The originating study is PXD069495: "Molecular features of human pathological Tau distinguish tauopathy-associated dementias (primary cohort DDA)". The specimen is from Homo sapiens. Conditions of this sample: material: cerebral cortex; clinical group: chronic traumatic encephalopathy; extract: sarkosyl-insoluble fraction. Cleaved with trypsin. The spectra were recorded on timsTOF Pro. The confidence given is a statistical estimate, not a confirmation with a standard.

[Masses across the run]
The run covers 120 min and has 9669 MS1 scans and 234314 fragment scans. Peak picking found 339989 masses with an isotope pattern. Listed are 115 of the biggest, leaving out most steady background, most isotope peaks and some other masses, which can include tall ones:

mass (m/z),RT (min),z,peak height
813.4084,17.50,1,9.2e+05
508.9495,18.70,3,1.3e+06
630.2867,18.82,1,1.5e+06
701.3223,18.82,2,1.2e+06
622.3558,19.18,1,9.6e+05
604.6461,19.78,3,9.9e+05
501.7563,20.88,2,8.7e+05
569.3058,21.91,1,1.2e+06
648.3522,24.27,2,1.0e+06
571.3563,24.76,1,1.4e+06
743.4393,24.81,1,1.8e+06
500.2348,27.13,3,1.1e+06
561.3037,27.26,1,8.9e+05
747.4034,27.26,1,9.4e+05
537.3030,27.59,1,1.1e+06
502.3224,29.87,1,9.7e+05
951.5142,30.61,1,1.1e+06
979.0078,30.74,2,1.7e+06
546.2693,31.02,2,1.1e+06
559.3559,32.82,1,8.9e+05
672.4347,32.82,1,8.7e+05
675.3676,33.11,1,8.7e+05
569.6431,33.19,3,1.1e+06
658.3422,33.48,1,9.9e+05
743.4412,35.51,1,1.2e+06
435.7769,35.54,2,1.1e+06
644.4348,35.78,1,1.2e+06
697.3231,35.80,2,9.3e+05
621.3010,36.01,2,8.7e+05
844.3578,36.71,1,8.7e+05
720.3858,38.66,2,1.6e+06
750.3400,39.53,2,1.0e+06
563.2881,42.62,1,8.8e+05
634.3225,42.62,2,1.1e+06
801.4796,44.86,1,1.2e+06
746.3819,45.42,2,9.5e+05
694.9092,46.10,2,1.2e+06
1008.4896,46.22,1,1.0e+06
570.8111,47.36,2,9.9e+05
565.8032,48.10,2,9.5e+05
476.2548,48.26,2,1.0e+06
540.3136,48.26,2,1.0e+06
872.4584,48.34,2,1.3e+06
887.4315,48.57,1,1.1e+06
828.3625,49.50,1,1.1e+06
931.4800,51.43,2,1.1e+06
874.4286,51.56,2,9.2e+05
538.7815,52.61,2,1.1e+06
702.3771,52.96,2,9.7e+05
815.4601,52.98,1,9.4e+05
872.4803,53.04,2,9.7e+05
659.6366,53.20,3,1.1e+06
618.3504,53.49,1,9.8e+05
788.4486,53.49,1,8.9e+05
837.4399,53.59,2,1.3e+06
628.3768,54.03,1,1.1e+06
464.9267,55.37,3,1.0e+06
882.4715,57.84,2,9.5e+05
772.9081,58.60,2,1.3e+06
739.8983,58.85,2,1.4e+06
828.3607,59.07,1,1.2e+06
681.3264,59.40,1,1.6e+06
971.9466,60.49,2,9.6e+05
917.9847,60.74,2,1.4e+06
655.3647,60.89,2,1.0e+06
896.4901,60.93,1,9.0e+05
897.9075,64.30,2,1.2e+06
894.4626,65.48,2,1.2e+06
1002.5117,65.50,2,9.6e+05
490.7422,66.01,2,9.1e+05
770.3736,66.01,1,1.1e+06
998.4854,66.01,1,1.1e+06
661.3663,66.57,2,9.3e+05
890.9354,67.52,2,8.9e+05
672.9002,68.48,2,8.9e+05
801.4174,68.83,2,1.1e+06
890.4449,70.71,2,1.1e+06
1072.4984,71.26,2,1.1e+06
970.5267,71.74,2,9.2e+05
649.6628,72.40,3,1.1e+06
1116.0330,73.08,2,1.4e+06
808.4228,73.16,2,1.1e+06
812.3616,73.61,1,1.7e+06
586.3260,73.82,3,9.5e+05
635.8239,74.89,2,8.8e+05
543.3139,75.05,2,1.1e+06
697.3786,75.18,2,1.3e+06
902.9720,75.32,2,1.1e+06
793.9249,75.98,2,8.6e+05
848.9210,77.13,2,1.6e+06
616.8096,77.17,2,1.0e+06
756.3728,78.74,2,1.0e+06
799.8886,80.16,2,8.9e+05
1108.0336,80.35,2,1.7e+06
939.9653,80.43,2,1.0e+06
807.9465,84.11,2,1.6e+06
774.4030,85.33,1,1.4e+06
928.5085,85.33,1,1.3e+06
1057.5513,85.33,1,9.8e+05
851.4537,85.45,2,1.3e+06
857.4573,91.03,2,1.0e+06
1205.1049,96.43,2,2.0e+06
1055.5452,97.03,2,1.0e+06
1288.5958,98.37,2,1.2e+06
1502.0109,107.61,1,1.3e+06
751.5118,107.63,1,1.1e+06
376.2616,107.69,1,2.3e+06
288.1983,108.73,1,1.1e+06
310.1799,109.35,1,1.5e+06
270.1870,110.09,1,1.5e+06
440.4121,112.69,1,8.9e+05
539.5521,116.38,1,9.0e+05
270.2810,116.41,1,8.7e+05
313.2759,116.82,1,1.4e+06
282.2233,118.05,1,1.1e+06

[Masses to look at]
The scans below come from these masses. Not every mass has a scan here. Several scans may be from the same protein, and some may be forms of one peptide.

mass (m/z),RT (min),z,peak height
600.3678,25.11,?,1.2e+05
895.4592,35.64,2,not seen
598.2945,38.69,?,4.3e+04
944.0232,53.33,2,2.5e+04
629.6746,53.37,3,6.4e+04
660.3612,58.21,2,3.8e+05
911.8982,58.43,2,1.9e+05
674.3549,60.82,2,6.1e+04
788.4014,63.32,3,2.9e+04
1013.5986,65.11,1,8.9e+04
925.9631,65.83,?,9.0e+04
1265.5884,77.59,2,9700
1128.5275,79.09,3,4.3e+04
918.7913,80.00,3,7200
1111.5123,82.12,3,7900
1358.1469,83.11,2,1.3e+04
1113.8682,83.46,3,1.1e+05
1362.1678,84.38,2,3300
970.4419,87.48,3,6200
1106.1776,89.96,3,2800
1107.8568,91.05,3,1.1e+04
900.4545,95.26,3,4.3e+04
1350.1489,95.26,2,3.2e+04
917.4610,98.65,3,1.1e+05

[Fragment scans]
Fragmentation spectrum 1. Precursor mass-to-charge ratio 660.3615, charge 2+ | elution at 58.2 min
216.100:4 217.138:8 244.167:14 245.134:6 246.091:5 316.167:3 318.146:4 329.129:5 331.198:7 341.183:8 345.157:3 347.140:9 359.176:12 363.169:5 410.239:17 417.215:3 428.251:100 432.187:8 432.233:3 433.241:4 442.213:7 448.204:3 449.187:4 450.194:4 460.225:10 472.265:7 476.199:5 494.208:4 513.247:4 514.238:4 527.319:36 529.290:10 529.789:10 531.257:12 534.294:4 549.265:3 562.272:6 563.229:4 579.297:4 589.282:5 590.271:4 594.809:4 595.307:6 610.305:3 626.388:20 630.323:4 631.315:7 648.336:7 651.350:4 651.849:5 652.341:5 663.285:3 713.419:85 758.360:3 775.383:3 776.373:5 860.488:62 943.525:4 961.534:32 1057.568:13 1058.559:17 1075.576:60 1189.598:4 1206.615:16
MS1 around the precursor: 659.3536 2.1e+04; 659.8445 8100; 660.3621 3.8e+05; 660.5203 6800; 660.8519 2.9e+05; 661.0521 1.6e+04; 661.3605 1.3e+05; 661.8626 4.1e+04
Peptide: IMNTFSVVPSPK 99%
From: Tubulin beta-4A chain (TUBB4A, P04350) (or a close relative)
Peak annotations:
216.100	NT internal
217.138	a2
244.167	y2
245.134	b2
246.091	MN internal
329.129	MNT-H2O internal
331.198	y3
345.157	NTF-H2O internal
347.140	MNT internal
359.176	b3
363.169	NTF internal
410.239	y4-H2O
428.251	y4
442.213	b4-H2O
460.225	b4
472.265	y9-H2O++
494.208	MNTF internal
527.319	y5
529.290	y10-H2O++
529.789	y10-NH3++
589.282	b5-H2O
590.271	b5-NH3
594.809	y11-H2O++
595.307	y11-NH3++
626.388	y6
651.350	p-H2O++
651.849	p-NH3++
713.419	y7
775.383	b7-H2O
776.373	b7-NH3
860.488	y8
943.525	y9-H2O
961.534	y9
1057.568	y10-H2O
1058.559	y10-NH3
1075.576	y10
1189.598	y11-NH3
1206.615	y11

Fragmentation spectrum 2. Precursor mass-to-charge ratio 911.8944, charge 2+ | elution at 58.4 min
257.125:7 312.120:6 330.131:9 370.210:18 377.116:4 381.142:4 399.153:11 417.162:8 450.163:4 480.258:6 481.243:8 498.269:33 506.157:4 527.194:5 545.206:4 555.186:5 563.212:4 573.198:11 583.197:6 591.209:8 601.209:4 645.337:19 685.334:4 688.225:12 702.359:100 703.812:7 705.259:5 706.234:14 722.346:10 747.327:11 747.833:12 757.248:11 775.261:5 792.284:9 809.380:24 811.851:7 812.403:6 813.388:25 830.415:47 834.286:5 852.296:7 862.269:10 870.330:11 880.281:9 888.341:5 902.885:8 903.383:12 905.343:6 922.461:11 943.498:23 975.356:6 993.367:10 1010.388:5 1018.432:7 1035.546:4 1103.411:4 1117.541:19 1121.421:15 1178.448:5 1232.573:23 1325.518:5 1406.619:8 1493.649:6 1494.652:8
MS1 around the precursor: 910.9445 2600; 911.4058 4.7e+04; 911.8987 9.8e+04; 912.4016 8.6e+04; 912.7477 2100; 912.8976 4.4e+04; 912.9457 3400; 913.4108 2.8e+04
Peptide: EAESC(+71.04)DC(+71.04)LQGFQLTH 99%
From: Tubulin beta-4A chain (TUBB4A, P04350) (or a close relative)
Peak annotations:
257.125	y2
312.120	b3-H2O
330.131	b3
370.210	y3
377.116	SC(+71.04)D internal
399.153	b4-H2O
417.162	b4
480.258	y4-H2O
481.243	y4-NH3
498.269	y4
506.157	ESC(+71.04)D internal
563.212	a5
573.198	b5-H2O
591.209	b5
645.337	y5
685.334	y6-NH3
688.225	b6-H2O
702.359	y6
703.812	y11++
706.234	b6
747.327	y12++
747.833	y12++ M+1
811.851	y13++
812.403	y7-H2O
813.388	y7-NH3
830.415	y7
862.269	b7-H2O
880.281	b7
902.885	p-H2O++
903.383	p-NH3++
943.498	y8
975.356	b8-H2O
993.367	b8
1103.411	b9-H2O
1117.541	y9
1121.421	b9
1178.448	b10
1232.573	y10
1325.518	b11
1406.619	y11
1493.649	y12
1494.652	y12 M+1

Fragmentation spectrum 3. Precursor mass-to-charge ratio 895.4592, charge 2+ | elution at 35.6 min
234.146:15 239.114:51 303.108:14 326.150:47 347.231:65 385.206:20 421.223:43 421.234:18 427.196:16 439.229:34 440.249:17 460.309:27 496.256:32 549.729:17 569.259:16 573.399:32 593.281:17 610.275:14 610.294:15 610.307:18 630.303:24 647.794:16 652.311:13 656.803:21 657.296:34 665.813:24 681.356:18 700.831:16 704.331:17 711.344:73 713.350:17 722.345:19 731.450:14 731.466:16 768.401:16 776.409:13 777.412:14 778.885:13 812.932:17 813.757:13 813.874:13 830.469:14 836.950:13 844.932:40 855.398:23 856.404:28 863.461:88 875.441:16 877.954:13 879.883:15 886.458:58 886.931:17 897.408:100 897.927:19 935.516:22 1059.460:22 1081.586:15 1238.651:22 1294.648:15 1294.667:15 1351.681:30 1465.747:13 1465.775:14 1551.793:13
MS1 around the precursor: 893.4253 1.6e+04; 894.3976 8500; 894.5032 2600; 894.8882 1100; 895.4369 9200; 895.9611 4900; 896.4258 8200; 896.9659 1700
Peptide: THSLGGGTGSGM(+15.99)GTLLISK 50%; or THSLGGGTGSGM(+15.99)GTLLLSK 50%
From: Tubulin beta-4A chain (TUBB4A, P04350) (or a close relative)
Peak annotations (best match):
234.146	y2
239.114	b2
326.150	b3
347.231	y3
421.223	b4-H2O
439.229	b4
460.309	y4
496.256	b5
549.729	b13-H2O++
573.399	y5
610.294	b7
656.803	b15-H2O++
665.813	b15++
711.344	b8
713.350	b16-H2O++
722.345	b16++
731.466	y7
776.409	y17++
778.885	b17++
812.932	y18-CH4SO++
844.932	y18++
855.398	b10
863.461	p-CH4SO++
886.458	p-H2O++
886.931	p-NH3++
935.516	y9
1059.460	b12
1294.667	y14
1351.681	y15
1551.793	y17

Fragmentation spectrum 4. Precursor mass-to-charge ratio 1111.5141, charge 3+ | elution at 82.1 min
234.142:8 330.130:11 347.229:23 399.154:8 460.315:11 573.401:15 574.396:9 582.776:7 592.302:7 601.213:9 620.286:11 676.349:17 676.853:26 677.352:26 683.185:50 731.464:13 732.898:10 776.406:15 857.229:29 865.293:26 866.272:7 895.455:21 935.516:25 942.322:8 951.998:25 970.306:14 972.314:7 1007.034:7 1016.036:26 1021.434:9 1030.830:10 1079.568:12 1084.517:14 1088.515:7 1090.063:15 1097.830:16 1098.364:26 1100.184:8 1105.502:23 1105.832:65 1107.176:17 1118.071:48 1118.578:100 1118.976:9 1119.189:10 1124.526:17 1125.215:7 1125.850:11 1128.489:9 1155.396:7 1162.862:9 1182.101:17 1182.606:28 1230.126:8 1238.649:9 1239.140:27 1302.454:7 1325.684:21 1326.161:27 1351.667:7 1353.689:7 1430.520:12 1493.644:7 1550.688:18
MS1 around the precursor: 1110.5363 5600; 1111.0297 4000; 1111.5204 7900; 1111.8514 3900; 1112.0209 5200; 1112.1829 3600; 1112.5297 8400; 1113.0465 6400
Peptide: EAESC(+47.98)DC(+71.04)LQGFQLTHSLGGGTGSGM(+15.99)GTLLISK 45%; or EAESC(+47.98)DC(+71.04)LQGFQLTHSLGGGTGSGM(+15.99)GTLLLSK 45%
From: Tubulin beta-4A chain (TUBB4A, P04350) (or a close relative)
Peak annotations (best match):
234.142	y2
330.130	b3
347.229	y3
399.154	b4-H2O
460.315	y4
573.401	y5
676.349	y15++
676.853	y15++ M+1
677.352	y15++ M+2
683.185	b6
731.464	y7
732.898	y16++
776.406	y17++
857.229	b7
895.455	y19++
935.516	y9
942.322	a8
951.998	y20++
970.306	b8
1007.034	y21-H2O++
1016.036	y21++
1079.568	y11
1098.364	b9
1105.502	p-H2O+++
1105.832	p-NH3+++
1118.071	y23++
1118.578	y23++ M+1
1118.976	b21-NH3++
1155.396	b10
1182.101	y24++
1182.606	y24++ M+1
1230.126	y25-NH3++
1238.649	y25++
1302.454	b11
1325.684	y26++
1351.667	y15
1430.520	b12
1493.644	b29++

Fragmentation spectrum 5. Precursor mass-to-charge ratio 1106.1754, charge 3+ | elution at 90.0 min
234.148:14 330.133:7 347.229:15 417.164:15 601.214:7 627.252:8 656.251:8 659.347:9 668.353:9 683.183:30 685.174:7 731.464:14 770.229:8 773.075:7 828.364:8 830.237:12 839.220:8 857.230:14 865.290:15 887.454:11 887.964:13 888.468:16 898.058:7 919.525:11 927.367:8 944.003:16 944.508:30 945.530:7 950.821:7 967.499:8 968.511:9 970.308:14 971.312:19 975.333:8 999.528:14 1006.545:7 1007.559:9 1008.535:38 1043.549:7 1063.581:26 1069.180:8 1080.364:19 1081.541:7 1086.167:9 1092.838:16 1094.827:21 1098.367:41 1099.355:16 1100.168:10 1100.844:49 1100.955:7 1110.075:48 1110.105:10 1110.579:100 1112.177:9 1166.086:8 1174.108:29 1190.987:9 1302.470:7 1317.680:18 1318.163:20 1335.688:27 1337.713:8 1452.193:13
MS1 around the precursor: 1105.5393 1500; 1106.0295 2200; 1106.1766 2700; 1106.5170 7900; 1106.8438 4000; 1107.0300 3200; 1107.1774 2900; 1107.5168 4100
Peptide: EAESC(+47.98)DC(+71.04)LQGFQLTHSLGGGTGSGMGTLLISK 45%; or EAESC(+47.98)DC(+71.04)LQGFQLTHSLGGGTGSGMGTLLLSK 45%
From: Tubulin beta-4A chain (TUBB4A, P04350) (or a close relative)
Peak annotations (best match):
234.148	y2
330.133	b3
347.229	y3
417.164	b4
659.347	y15-H2O++
668.353	y15++
683.183	b6
731.464	y7
839.220	b7-H2O
857.230	b7
887.454	y19++
887.964	y19++ M+1
888.468	y19++ M+2
919.525	y9
944.003	y20++
944.508	y20++ M+1
970.308	b8
999.528	y21-NH3++
1006.545	y10
1063.581	y11
1080.364	b9-H2O
1098.367	b9
1100.168	p-H2O+++
1110.075	y23++
1110.579	y23++ M+1
1174.108	y24++
1190.987	b23-NH3++
1302.470	b11
1317.680	y26++
1335.688	y15

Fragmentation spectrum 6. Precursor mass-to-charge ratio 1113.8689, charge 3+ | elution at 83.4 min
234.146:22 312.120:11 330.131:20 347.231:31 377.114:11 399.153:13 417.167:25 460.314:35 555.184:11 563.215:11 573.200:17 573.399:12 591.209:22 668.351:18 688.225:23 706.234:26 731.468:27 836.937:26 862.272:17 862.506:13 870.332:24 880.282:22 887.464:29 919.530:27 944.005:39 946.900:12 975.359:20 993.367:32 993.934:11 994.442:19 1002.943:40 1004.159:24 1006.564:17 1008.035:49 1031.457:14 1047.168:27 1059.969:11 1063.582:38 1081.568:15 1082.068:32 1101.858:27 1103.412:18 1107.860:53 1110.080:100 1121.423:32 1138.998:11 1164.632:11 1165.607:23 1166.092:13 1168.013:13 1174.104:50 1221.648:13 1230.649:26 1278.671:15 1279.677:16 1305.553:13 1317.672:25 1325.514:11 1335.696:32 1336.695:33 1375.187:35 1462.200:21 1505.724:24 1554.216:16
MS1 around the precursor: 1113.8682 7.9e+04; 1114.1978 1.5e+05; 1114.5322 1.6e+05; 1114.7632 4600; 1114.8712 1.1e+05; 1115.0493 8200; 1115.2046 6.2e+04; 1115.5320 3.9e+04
Peptide: EAESC(+71.04)DC(+71.04)LQGFQLTHSLGGGTGSGMGTLLISK 50%; or EAESC(+71.04)DC(+71.04)LQGFQLTHSLGGGTGSGMGTLLLSK 50%
From: Tubulin beta-4A chain (TUBB4A, P04350) (or a close relative)
Peak annotations (best match):
234.146	y2
312.120	b3-H2O
330.131	b3
347.231	y3
377.114	SC(+71.04)D internal
399.153	b4-H2O
417.167	b4
460.314	y4
563.215	a5
573.200	b5-H2O
573.399	y5
591.209	b5
668.351	y15++
688.225	b6-H2O
706.234	b6
731.468	y7
836.937	y18++
862.272	b7-H2O
862.506	y8
880.282	b7
887.464	y19++
919.530	y9
944.005	y20++
975.359	b8-H2O
993.367	b8
993.934	b17-H2O++
994.442	b17-NH3++
1002.943	b17++
1004.159	y29+++
1006.564	y10
1008.035	y21++
1031.457	b18++
1047.168	y30+++
1059.969	b19++
1063.582	y11
1081.568	y22++
1082.068	y22++ M+1
1103.412	b9-H2O
1107.860	p-H2O+++
1110.080	y23++
1121.423	b9
1138.998	b21++
1164.632	y12
1165.607	y24-NH3++
1174.104	y24++
1221.648	y13
1230.649	y25++
1278.671	y14
1279.677	y14 M+1
1317.672	y26++
1325.514	b11
1335.696	y15
1336.695	y15 M+1
1375.187	y27++
1462.200	y28++
1505.724	y29++

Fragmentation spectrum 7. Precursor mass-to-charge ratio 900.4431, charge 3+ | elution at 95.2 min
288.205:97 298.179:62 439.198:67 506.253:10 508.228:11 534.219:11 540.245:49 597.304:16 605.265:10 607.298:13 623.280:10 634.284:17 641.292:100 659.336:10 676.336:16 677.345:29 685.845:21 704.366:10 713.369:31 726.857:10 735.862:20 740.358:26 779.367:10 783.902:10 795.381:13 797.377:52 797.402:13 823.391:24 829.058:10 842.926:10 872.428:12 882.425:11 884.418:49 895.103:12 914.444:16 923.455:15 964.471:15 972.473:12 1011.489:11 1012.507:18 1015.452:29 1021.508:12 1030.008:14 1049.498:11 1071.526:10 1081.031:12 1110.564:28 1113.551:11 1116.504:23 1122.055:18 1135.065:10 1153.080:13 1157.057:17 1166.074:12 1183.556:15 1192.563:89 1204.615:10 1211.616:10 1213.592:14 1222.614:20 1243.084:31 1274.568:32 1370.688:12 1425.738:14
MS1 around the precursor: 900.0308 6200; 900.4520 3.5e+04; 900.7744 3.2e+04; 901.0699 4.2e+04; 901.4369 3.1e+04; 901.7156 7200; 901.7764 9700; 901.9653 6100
Peptide: LTTPTYGDLNHLVSATMSGVTTC(+47.98)LR 85%
From: Tubulin beta-4A chain (TUBB4A, P04350) (or a close relative)
Peak annotations:
288.205	y2
298.179	b3-H2O
439.198	y3
508.228	y9++
534.219	PTYGD internal
540.245	y4
607.298	b11++
623.280	y5-H2O
641.292	y5
659.336	b6-H2O
677.345	b6
704.366	b13-H2O++
713.369	b13++
740.358	y6
779.367	y7-H2O
783.902	b15-NH3++
795.381	y22+++
797.377	y7
829.058	y23+++
842.926	b16++
884.418	y8
1015.452	y9
1021.508	b20-NH3++
1030.008	b20++
1071.526	b21-H2O++
1116.504	y10
1122.055	b22-H2O++
1183.556	y22-H2O++
1192.563	y22++
1213.592	b11
1243.084	y23++
1274.568	y12
1425.738	b13

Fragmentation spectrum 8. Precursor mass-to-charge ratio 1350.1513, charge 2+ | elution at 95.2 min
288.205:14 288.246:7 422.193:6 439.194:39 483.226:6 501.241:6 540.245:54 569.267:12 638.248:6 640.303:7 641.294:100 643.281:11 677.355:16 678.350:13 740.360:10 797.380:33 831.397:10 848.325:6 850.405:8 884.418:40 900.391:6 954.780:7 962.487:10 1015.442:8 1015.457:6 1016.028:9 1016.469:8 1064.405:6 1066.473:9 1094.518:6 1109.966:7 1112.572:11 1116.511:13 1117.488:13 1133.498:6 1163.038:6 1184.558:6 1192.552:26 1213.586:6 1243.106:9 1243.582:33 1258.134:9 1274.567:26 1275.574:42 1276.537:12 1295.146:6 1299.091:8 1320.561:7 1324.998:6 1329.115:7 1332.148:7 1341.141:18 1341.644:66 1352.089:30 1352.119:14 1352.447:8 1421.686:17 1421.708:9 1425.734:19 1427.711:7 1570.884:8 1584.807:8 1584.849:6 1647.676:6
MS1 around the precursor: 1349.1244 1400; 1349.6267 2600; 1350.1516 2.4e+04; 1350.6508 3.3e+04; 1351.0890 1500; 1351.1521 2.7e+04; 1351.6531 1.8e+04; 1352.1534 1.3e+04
Same neutral mass as scan 7, in a different charge state and at about the same time. Recurring here: scan 7's y6, y7, y8, y9, y10, y12, y22++ and y23++.
Peptide: LTTPTYGDLNHLVSATMSGVTTC(+47.98)LR 90%
From: Tubulin beta-4A chain (TUBB4A, P04350) (or a close relative)
Peak annotations:
288.205	y2
439.194	y3
540.245	y4
641.294	y5
677.355	b6
740.360	y6
797.380	y7
831.397	b8-H2O
884.418	y8
962.487	b9
1015.457	y9
1116.511	y10
1192.552	y22++
1213.586	b11
1243.106	y23++
1274.567	y12
1341.141	p-H2O++
1341.644	p-NH3++
1425.734	b13

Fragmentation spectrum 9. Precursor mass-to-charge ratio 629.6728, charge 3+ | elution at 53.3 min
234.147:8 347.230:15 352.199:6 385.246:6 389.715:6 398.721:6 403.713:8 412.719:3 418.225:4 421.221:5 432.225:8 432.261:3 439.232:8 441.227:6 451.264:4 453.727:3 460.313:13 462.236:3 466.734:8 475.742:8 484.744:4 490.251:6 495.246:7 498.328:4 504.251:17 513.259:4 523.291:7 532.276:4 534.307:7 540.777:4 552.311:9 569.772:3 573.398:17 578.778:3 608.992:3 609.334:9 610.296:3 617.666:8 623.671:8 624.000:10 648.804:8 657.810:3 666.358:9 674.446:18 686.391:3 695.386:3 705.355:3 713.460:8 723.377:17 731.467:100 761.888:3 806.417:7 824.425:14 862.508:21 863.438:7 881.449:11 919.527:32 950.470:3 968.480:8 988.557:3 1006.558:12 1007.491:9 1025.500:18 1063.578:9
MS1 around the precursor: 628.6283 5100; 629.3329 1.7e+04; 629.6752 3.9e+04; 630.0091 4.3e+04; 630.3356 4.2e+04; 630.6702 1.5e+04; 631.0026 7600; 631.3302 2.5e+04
Peptide: LTHSLGGGTGSGMGTLLISK 50%; or LTHSLGGGTGSGMGTLLLSK 50%
From: Tubulin beta-4A chain (TUBB4A, P04350) (or a close relative)
Peak annotations (best match):
234.147	y2
347.230	y3
352.199	b3
385.246	GTLL internal
403.713	b9-H2O++
412.719	b9++
421.221	b4-H2O
432.225	b10-H2O++
439.232	b4
441.227	b10++
451.264	y9-H2O++
460.313	y4
475.742	b11-H2O++
484.744	b11++
504.251	b12-H2O++
513.259	b12++
523.291	y11-H2O++
534.307	b5-H2O
552.311	b5
569.772	b13-H2O++
573.398	y5
578.778	b13++
609.334	b6
623.671	p-H2O+++
624.000	p-NH3+++
648.804	b15-H2O++
657.810	b15++
666.358	b7
674.446	y6
695.386	a8
713.460	y7-H2O
723.377	b8
731.467	y7
761.888	b17-H2O++
806.417	b9-H2O
824.425	b9
862.508	y8
863.438	b10-H2O
881.449	b10
919.527	y9
950.470	b11-H2O
968.480	b11
988.557	y10-H2O
1006.558	y10
1007.491	b12-H2O
1025.500	b12
1063.578	y11

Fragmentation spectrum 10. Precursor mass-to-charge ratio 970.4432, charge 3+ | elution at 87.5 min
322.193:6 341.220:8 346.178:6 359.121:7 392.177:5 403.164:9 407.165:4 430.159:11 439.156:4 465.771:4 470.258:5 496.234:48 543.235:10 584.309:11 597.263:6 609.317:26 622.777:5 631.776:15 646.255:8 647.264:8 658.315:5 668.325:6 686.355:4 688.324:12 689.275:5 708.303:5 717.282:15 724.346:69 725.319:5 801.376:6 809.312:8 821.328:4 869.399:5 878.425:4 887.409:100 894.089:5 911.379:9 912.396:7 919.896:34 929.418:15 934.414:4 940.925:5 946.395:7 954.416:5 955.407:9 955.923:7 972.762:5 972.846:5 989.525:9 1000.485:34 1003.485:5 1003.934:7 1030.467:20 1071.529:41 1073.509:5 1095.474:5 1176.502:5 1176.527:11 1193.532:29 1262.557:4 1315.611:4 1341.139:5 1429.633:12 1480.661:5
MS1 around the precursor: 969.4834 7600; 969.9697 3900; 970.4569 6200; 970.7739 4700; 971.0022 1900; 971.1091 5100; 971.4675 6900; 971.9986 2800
Peptide: QLVENTDETYC(+71.04)IDNEALYDIC(+71.04)FR 99%
From: Tubulin beta-4A chain (TUBB4A, P04350) (or a close relative)
Peak annotations:
341.220	b3
359.121	DNE internal
403.164	C(+71.04)ID internal
430.159	DNEA internal
470.258	b4
496.234	y3
584.309	b5
609.317	y4
668.325	b6-NH3
724.346	y5
869.399	y6-H2O
887.409	y6
912.396	b8-NH3
929.418	b8
1000.485	y7
1030.467	b9
1071.529	y8
1176.502	b10-NH3
1193.532	b10
1429.633	y11
1480.661	b12

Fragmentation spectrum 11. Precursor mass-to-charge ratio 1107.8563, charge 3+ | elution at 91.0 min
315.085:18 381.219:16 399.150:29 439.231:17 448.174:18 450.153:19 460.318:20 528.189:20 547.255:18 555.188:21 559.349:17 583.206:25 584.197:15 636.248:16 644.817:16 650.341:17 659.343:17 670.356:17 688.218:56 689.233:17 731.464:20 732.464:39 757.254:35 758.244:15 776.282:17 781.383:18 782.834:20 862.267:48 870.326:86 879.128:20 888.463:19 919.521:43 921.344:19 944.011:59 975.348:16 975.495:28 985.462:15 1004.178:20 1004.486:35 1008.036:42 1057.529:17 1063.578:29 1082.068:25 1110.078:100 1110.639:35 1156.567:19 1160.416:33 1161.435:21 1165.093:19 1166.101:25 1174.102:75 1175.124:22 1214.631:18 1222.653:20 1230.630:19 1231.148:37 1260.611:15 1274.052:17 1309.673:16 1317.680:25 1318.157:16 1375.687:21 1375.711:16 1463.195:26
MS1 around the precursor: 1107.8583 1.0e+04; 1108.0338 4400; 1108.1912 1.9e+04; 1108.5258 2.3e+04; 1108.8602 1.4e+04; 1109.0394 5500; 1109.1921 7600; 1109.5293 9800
Peptide: EAES(-18.01)C(+71.04)DC(+71.04)LQGFQLTHSLGGGTGSGMGTLLISK 10%; or E(-18.01)AESC(+71.04)DC(+71.04)LQGFQLTHSLGGGTGSGMGTLLISK 10%; or EAE(-18.01)SC(+71.04)DC(+71.04)LQGFQLTHSLGGGTGSGMGTLLISK 10%
From: Tubulin beta-4A chain (TUBB4A, P04350) (or a close relative), if the peptide is right
Peak annotations (best match):
399.150	b4
439.231	LTHS internal
460.318	y4
555.188	b5-H2O
659.343	y15-H2O++
688.218	b6
731.464	y7
862.267	b7
919.521	y9
944.011	y20++
975.348	b8
1008.036	y21++
1063.578	y11
1110.078	y23++
1160.416	b10
1165.093	y24-H2O++
1174.102	y24++
1230.630	y25++
1317.680	y26++

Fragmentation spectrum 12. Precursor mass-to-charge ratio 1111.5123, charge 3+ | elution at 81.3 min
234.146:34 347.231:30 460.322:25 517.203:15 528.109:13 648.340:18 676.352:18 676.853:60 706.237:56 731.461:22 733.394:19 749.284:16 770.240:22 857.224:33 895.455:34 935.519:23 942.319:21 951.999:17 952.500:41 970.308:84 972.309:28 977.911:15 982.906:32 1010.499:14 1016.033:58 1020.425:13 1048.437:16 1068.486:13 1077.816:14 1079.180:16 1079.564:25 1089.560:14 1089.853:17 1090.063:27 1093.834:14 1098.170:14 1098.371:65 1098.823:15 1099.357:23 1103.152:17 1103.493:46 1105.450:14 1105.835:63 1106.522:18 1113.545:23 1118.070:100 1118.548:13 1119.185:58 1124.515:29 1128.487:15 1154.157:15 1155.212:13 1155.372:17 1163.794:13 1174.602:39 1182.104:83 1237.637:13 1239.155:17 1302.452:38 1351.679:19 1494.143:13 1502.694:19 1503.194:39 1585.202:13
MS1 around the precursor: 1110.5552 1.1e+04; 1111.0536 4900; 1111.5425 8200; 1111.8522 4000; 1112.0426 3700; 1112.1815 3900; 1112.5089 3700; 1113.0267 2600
Peptide: EAESC(+71.04)DC(+47.98)LQGFQLTHSLGGGTGSGM(+15.99)GTLLISK 45%; or EAESC(+71.04)DC(+47.98)LQGFQLTHSLGGGTGSGM(+15.99)GTLLLSK 45%
From: Tubulin beta-4A chain (TUBB4A, P04350) (or a close relative)
Peak annotations (best match):
234.146	y2
347.231	y3
676.352	y15++
706.237	b6
731.461	y7
857.224	b7
895.455	y19++
935.519	y9
942.319	a8
951.999	y20++
970.308	b8
982.906	b17-NH3++
1016.033	y21++
1048.437	b19++
1068.486	y31+++
1079.564	y11
1089.560	y22++
1090.063	y22++ M+1
1098.371	b9
1105.835	p-NH3+++
1118.070	y23++
1155.372	b10
1182.104	y24++
1237.637	y13
1302.452	b11
1351.679	y15
1585.202	b31-NH3++

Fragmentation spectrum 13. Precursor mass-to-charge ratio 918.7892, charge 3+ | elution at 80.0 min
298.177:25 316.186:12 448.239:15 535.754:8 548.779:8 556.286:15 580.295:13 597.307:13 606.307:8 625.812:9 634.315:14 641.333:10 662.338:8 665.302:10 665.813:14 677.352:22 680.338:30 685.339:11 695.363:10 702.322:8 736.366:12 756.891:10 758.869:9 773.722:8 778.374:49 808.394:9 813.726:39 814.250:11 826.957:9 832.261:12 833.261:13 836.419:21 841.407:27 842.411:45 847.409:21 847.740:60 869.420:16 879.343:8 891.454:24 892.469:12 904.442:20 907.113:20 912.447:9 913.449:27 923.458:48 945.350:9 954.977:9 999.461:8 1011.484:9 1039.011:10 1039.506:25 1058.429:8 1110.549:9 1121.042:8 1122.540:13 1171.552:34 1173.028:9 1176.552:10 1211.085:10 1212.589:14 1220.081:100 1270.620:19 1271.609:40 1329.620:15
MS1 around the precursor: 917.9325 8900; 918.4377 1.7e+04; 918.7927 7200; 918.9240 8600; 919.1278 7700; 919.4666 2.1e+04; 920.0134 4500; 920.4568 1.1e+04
Peptide: LTTPTYGDLNHLVSATM(+31.99)SGVTTC(+71.04)LR 40%
From: Tubulin beta-4A chain (TUBB4A, P04350) (or a close relative), if the peptide is right
Peak annotations:
298.177	b3-H2O
316.186	b3
535.754	y9++
665.302	y12++
677.352	b6
756.891	b14++
813.726	y22+++
847.409	y23+++
847.740	y23+++ M+1
1039.506	y19++
1121.042	y20++
1171.552	y10
1211.085	y22-H2O++
1220.081	y22++
1270.620	y23++
1329.620	y12

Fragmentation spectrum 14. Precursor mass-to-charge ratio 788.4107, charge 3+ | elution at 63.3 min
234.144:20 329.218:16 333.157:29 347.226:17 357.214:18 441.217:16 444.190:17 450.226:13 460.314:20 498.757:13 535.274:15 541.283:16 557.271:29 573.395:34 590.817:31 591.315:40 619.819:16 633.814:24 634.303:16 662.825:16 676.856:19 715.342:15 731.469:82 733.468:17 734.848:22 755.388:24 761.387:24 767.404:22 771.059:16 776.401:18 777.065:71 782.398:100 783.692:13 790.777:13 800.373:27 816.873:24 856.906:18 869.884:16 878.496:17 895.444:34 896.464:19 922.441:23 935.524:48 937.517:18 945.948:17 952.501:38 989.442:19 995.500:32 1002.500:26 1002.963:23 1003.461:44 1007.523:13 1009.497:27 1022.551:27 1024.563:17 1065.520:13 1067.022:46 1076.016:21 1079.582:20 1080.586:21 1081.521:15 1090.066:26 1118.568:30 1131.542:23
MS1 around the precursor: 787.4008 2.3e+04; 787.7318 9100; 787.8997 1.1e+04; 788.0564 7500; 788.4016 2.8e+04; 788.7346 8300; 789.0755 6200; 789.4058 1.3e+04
Peptide: QGFQLTHSLGGGTGSGM(+15.99)GTLLISK 50%; or QGFQLTHSLGGGTGSGM(+15.99)GTLLLSK 50%
From: Tubulin beta-4A chain (TUBB4A, P04350) (or a close relative)
Peak annotations (best match):
234.144	y2
329.218	y3-H2O
333.157	b3
347.226	y3
441.217	b8-H2O++
444.190	b4-NH3
450.226	b8++
460.314	y4
535.274	b10++
557.271	b5-NH3
573.395	y5
590.817	y12++
591.315	y12++ M+1
633.814	b13-H2O++
634.303	b13-NH3++
662.825	b14-NH3++
731.469	y7
734.848	b16-NH3++
767.404	y17-H2O++
776.401	y17++
782.398	p-H2O+++
816.873	b17++
878.496	y8
895.444	y19++
935.524	y9
995.500	b9-NH3
1007.523	y21-NH3++
1022.551	y10
1065.520	b22++
1079.582	y11
1080.586	y11 M+1

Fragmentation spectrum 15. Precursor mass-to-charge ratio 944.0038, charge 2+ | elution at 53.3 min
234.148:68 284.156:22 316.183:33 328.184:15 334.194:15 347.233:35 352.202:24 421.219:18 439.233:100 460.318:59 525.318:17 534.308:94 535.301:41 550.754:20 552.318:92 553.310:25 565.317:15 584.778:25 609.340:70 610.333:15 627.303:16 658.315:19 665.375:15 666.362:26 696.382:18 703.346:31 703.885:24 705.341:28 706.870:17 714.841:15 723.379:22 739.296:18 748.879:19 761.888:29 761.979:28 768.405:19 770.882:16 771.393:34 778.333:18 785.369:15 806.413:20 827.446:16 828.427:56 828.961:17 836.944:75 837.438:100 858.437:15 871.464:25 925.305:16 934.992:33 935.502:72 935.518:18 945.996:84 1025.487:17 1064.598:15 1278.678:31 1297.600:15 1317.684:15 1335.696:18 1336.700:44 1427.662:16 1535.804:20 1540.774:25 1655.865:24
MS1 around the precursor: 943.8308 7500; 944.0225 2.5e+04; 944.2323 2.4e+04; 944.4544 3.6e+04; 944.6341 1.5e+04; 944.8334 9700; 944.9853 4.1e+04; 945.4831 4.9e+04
Peptide: LTHSLGGGTGSGMGTLLISK 50%; or LTHSLGGGTGSGMGTLLLSK 50%
From: Tubulin beta-4A chain (TUBB4A, P04350) (or a close relative)
Peak annotations (best match):
234.148	y2
334.194	b3-H2O
347.233	y3
352.202	b3
421.219	b4-H2O
439.233	b4
460.318	y4
534.308	b5-H2O
552.318	b5
609.340	b6
666.362	b7
705.341	b16-H2O++
723.379	b8
761.888	b17-H2O++
768.405	y17++
770.882	b17++
806.413	b9-H2O
827.446	b18++
828.427	y18-NH3++
836.944	y18++
837.438	y18++ M+1
934.992	p-H2O++
935.502	p-NH3++
1025.487	b12
1278.678	y14
1317.684	y15-H2O
1335.696	y15
1535.804	y17
1540.774	b17
1655.865	y18-NH3

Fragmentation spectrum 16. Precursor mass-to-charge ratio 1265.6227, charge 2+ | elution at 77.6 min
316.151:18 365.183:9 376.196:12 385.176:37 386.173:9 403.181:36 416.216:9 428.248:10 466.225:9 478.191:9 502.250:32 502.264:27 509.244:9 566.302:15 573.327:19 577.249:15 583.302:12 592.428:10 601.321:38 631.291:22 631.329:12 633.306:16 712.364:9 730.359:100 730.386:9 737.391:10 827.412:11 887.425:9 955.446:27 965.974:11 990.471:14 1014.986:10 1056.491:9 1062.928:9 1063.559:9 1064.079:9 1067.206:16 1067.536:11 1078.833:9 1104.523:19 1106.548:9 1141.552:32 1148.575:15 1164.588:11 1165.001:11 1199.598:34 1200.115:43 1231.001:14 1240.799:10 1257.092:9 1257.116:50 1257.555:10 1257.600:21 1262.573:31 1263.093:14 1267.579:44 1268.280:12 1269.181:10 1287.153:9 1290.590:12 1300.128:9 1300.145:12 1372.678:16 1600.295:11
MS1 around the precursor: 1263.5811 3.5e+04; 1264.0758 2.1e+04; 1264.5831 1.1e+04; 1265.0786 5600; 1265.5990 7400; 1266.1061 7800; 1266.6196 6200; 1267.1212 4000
Peptide: VSDTVVEPYNATLSVHQLVENTD 99%
From: Tubulin beta-4A chain (TUBB4A, P04350) (or a close relative)
Peak annotations:
316.151	DTV internal
385.176	b4-H2O
403.181	b4
502.250	b5
573.327	a6
577.249	y5
583.302	b6-H2O
601.321	b6
712.364	b7-H2O
730.359	b7
827.412	b8
955.446	y8
990.471	b9
1014.986	y18++
1104.523	b10
1106.548	y20-NH3++
1141.552	y10
1148.575	b21++
1257.116	p-NH3++
1372.678	b13-NH3

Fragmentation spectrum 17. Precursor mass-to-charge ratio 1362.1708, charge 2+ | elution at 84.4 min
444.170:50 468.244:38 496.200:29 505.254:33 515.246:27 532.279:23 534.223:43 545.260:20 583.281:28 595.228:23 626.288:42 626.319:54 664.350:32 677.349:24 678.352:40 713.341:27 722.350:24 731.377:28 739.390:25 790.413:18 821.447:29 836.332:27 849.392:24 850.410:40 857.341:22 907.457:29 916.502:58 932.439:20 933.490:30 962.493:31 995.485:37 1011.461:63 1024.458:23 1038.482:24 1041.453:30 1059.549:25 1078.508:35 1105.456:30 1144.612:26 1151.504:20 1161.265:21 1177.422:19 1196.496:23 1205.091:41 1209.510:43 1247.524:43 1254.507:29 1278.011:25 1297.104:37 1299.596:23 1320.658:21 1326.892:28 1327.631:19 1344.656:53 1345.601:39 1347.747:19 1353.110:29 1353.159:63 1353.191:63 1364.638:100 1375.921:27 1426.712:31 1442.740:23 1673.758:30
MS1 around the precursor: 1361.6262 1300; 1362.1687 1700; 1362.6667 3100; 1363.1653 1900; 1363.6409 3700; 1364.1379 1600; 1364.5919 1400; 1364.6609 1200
Peptide: LTTPTYGDLN(+0.98)HLVSATMSGVTTC(+71.04)LR 45%
From: Tubulin beta-4A chain (TUBB4A, P04350) (or a close relative), if the peptide is right
Peak annotations:
664.350	y5
677.349	b6
849.392	b8
907.457	y8
962.493	b9
995.485	y18++
1038.482	y9
1297.104	y24-NH3++
1327.631	b12
1353.159	p-H2O++
1426.712	b13

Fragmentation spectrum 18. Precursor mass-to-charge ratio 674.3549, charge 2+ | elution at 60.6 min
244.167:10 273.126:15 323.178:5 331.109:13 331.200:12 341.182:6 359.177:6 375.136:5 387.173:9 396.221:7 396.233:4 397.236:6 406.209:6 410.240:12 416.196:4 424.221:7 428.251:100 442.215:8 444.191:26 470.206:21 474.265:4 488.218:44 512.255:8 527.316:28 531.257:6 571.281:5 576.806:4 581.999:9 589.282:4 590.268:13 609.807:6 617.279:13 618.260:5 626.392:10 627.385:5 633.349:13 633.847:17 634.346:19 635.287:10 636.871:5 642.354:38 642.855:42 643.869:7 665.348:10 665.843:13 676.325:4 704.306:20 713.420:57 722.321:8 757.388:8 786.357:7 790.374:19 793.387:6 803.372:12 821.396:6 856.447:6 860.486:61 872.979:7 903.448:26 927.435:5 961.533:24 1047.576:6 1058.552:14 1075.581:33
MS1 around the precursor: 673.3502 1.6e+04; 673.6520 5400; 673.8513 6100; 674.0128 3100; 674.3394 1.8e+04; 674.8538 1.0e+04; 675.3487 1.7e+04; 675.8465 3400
Compared with scan 1, this peptide measures about 27.99 Da heavier. Shared peaks include that scan's y3, y4, y5, y6, y7, y8, y9 and y10. Shifted by that mass: that scan's b2 to 273.126, b3 to 387.173, b4 to 488.218.
Peptide: (+27.99)-IMNTFSVVPSPK 85%
From: Tubulin beta-4A chain (TUBB4A, P04350) (or a close relative)
Peak annotations:
244.167	y2
273.126	b2
331.200	y3
359.177	a3
387.173	b3
410.240	y4-H2O
428.251	y4
470.206	b4-H2O
488.218	b4
527.316	y5
617.279	b5-H2O
618.260	b5-NH3
626.392	y6
635.287	b5
665.348	p-H2O++
665.843	p-NH3++
704.306	b6-H2O
713.420	y7
722.321	b6
803.372	b7-H2O
821.396	b7
860.486	y8
961.533	y9
1058.552	y10-NH3
1075.581	y10

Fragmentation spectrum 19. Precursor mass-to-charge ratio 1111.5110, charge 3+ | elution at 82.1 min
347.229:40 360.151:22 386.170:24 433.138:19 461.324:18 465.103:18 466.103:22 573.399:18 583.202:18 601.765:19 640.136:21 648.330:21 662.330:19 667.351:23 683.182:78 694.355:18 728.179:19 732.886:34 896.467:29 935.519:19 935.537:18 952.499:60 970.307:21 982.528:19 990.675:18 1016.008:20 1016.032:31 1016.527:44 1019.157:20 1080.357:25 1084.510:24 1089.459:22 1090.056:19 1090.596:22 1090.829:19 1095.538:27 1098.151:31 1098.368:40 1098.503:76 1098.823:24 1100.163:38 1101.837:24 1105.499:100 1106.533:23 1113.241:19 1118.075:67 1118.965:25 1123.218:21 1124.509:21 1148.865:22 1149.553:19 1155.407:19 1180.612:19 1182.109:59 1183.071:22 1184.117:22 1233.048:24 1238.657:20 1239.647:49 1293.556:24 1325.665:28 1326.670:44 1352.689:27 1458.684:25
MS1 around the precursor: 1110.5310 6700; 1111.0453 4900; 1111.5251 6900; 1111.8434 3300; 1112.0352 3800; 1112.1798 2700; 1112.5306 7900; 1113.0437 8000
Peptide: EAESC(+47.98)DC(+71.04)LQGFQLTHSLGGGTGSGM(+15.99)GTLLISK 20%; or EAESC(+47.98)DC(+71.04)LQGFQLTHSLGGGTGSGM(+15.99)GTLLLSK 20%
From: Tubulin beta-4A chain (TUBB4A, P04350) (or a close relative), if the peptide is right
Peak annotations (best match):
347.229	y3
573.399	y5
667.351	y15-H2O++
683.182	b6
732.886	y16++
935.519	y9
970.307	b8
1016.032	y21++
1016.527	y21++ M+1
1080.357	b9-H2O
1098.368	b9
1105.499	p-H2O+++
1118.075	y23++
1118.965	b21-NH3++
1155.407	b10
1180.612	y12
1182.109	y24++
1238.657	y25++
1325.665	y26++
1458.684	y28++

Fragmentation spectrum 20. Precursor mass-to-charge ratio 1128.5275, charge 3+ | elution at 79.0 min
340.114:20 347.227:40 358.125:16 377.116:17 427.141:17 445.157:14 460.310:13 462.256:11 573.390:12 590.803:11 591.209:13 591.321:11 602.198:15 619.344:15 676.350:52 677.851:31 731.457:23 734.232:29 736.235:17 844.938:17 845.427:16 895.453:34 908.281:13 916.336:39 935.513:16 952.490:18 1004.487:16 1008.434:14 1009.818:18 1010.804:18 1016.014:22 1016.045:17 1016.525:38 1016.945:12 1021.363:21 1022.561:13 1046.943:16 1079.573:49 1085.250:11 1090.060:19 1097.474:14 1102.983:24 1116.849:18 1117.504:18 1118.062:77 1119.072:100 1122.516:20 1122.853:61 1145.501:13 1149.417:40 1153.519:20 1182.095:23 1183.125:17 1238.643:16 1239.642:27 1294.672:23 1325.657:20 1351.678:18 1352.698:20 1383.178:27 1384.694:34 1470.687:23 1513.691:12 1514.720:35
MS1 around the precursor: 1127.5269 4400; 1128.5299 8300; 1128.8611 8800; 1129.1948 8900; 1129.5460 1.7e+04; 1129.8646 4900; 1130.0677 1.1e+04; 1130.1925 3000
Peptide: (+27.99)-EAESC(+71.04)DC(+71.04)LQGFQLTHSLGGGTGSGM(+15.99)GTLLISK 40%; or (+27.99)-EAESC(+71.04)DC(+71.04)LQGFQLTHSLGGGTGSGM(+15.99)GTLLLSK 40%
From: Tubulin beta-4A chain (TUBB4A, P04350) (or a close relative)
Peak annotations (best match):
340.114	b3-H2O
347.227	y3
358.125	b3
427.141	b4-H2O
445.157	b4
460.310	y4
573.390	y5
676.350	y15++
731.457	y7
734.232	b6
844.938	y18++
895.453	y19++
908.281	b7
935.513	y9
1008.434	b17-NH3++
1016.045	y21++
1016.945	b17++
1021.363	b8
1022.561	y10
1079.573	y11
1118.062	y23++
1122.516	p-H2O+++
1122.853	p-NH3+++
1149.417	b9
1182.095	y24++
1238.643	y25++
1294.672	y14
1325.657	y26++
1351.678	y15
1383.178	y27++

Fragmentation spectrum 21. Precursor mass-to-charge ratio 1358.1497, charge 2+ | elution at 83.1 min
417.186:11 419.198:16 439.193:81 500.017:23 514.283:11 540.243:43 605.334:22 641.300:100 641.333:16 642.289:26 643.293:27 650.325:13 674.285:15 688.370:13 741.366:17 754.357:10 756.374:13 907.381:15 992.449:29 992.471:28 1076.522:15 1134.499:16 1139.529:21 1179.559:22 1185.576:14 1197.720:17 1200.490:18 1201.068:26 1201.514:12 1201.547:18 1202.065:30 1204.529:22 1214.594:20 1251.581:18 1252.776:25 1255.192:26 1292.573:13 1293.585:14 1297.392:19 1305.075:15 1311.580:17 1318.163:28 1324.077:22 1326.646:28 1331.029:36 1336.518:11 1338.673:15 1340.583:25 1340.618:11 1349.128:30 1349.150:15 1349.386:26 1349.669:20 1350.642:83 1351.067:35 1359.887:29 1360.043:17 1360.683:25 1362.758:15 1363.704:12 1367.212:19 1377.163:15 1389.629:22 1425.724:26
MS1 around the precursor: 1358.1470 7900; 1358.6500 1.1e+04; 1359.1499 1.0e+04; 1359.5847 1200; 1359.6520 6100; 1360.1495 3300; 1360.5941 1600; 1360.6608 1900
Peptide: LTTPTYGDLNHLVSATM(+15.99)SGVTTC(+47.98)LR 25%
From: Tubulin beta-4A chain (TUBB4A, P04350) (or a close relative), if the peptide is right
Peak annotations:
439.193	y3
514.283	b5
540.243	y4
641.300	y5
1076.522	b10
1139.529	y11-CH4SO
1292.573	y24-H2O++
1326.646	b12
1349.150	p-H2O++
1389.629	y13
1425.724	b13

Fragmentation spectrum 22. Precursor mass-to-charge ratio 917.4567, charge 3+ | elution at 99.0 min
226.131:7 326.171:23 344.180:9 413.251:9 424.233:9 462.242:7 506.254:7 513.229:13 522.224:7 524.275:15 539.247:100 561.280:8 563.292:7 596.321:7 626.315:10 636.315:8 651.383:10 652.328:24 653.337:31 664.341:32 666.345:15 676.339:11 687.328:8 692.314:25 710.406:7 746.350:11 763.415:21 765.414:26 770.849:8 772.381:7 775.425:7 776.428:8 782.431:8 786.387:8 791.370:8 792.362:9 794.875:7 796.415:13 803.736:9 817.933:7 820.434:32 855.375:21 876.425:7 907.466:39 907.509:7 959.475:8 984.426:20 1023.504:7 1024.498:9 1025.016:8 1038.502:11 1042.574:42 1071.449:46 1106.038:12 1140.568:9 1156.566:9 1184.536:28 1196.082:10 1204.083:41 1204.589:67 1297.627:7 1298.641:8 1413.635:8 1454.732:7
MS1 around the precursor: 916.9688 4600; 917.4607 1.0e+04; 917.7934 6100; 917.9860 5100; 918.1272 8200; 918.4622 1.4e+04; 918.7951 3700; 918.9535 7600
Peptide: (+27.99)-LTTPTYGDLNHLVSATMSGVTTC(+71.04)LR 35%
From: Tubulin beta-4A chain (TUBB4A, P04350) (or a close relative), if the peptide is right
Peak annotations:
326.171	b3-H2O
344.180	b3
462.242	y3
524.275	b5-H2O
561.280	y10-H2O++
563.292	y4
664.341	y5
687.328	b6-H2O
763.415	y6
820.434	y7
907.466	y8
1023.504	y19++
1038.502	y9
1204.083	y22++
1204.589	y22++ M+1
1297.627	y12
1298.641	y12 M+1

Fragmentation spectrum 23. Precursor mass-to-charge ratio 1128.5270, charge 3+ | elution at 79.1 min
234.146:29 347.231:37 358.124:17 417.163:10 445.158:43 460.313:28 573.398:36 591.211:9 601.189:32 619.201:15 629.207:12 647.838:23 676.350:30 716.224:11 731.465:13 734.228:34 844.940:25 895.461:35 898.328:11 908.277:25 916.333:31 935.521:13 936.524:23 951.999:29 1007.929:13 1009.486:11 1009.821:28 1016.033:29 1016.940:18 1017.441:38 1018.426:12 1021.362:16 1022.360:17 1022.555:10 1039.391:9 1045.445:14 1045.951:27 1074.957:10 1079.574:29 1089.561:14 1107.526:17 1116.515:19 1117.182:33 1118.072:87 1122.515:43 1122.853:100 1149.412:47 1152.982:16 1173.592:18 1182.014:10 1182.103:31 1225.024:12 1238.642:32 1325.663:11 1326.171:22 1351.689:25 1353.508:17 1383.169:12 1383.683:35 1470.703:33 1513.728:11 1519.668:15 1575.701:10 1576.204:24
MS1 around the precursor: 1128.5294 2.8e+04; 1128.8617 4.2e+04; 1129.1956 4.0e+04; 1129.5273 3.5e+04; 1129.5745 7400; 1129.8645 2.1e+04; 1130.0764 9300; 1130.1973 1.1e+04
Peptide: (+27.99)-EAESC(+71.04)DC(+71.04)LQGFQLTHSLGGGTGSGM(+15.99)GTLLISK 45%; or (+27.99)-EAESC(+71.04)DC(+71.04)LQGFQLTHSLGGGTGSGM(+15.99)GTLLLSK 45%
From: Tubulin beta-4A chain (TUBB4A, P04350) (or a close relative)
Peak annotations (best match):
234.146	y2
347.231	y3
358.124	b3
417.163	a4
445.158	b4
460.313	y4
573.398	y5
591.211	a5
601.189	b5-H2O
619.201	b5
647.838	y14++
676.350	y15++
716.224	b6-H2O
731.465	y7
734.228	b6
844.940	y18++
895.461	y19++
908.277	b7
935.521	y9
951.999	y20++
1007.929	b17-H2O++
1009.486	y29+++
1009.821	y29+++ M+1
1016.033	y21++
1016.940	b17++
1017.441	b17++ M+1
1021.362	b8
1022.360	b8 M+1
1022.555	y10
1045.445	b18++
1045.951	b18++ M+1
1079.574	y11
1089.561	y22++
1118.072	y23++
1122.515	p-H2O+++
1122.853	p-NH3+++
1149.412	b9
1152.982	b21++
1173.592	y24-NH3++
1182.103	y24++
1225.024	b23++
1238.642	y25++
1325.663	y26++
1326.171	y26++ M+1
1351.689	y15
1353.508	b11
1383.169	y27++
1513.728	y29++
1575.701	b30++
1576.204	b30++ M+1

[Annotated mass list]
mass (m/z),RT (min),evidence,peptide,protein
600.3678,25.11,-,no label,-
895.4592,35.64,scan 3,THSLGGGTGSGM(+15.99)GTLLISK (I or L uncertain),TUBB4A (or a close relative)
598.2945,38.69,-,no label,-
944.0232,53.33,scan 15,LTHSLGGGTGSGMGTLLISK (I or L uncertain),TUBB4A (or a close relative)
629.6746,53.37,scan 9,LTHSLGGGTGSGMGTLLISK (I or L uncertain),TUBB4A (or a close relative)
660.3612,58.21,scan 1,IMNTFSVVPSPK,TUBB4A (or a close relative)
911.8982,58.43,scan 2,EAESC(+71.04)DC(+71.04)LQGFQLTH,TUBB4A (or a close relative)
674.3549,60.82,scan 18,(+27.99)-IMNTFSVVPSPK,TUBB4A (or a close relative)
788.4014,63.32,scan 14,QGFQLTHSLGGGTGSGM(+15.99)GTLLISK (I or L uncertain),TUBB4A (or a close relative)
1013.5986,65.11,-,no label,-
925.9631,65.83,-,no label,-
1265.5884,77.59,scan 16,VSDTVVEPYNATLSVHQLVENTD,TUBB4A (or a close relative)
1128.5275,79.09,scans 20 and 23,(+27.99)-EAESC(+71.04)DC(+71.04)LQGFQLTHSLGGGTGSGM(+15.99)GTLLISK (I or L uncertain),TUBB4A (or a close relative)
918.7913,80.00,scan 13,LTTPTYGDLNHLVSATM(+31.99)SGVTTC(+71.04)LR (only a guess),"TUBB4A (or a close relative), if the peptide is right"
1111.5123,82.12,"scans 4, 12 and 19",EAESC(+47.98)DC(+71.04)LQGFQLTHSLGGGTGSGM(+15.99)GTLLISK (I or L uncertain),TUBB4A (or a close relative)
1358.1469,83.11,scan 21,LTTPTYGDLNHLVSATM(+15.99)SGVTTC(+47.98)LR (only a guess),"TUBB4A (or a close relative), if the peptide is right"
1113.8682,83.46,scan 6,EAESC(+71.04)DC(+71.04)LQGFQLTHSLGGGTGSGMGTLLISK (I or L uncertain),TUBB4A (or a close relative)
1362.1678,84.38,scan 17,LTTPTYGDLN(+0.98)HLVSATMSGVTTC(+71.04)LR (only a guess),"TUBB4A (or a close relative), if the peptide is right"
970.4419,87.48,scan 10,QLVENTDETYC(+71.04)IDNEALYDIC(+71.04)FR,TUBB4A (or a close relative)
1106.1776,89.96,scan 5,EAESC(+47.98)DC(+71.04)LQGFQLTHSLGGGTGSGMGTLLISK (I or L uncertain),TUBB4A (or a close relative)
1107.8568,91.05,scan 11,EAES(-18.01)C(+71.04)DC(+71.04)LQGFQLTHSLGGGTGSGMGTLLISK (only a guess),"TUBB4A (or a close relative), if the peptide is right"
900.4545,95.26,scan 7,LTTPTYGDLNHLVSATMSGVTTC(+47.98)LR,TUBB4A (or a close relative)
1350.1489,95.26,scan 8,LTTPTYGDLNHLVSATMSGVTTC(+47.98)LR,TUBB4A (or a close relative)
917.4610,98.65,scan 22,(+27.99)-LTTPTYGDLNHLVSATMSGVTTC(+71.04)LR (only a guess),"TUBB4A (or a close relative), if the peptide is right"

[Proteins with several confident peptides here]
- Scans 1, 2, 3, 4, 5, 6, 7, 8, 9, 10, 12, 14, 15, 16, 18, 20 and 23: 9 peptides of Tubulin beta-4A chain (TUBB4A, P04350). These scans cover residues 123-154, 163-213 and 217-241 of its 444 residues. Each could also come from a close relative. Scans 11, 13, 17, 19, 21 and 22 may belong here too.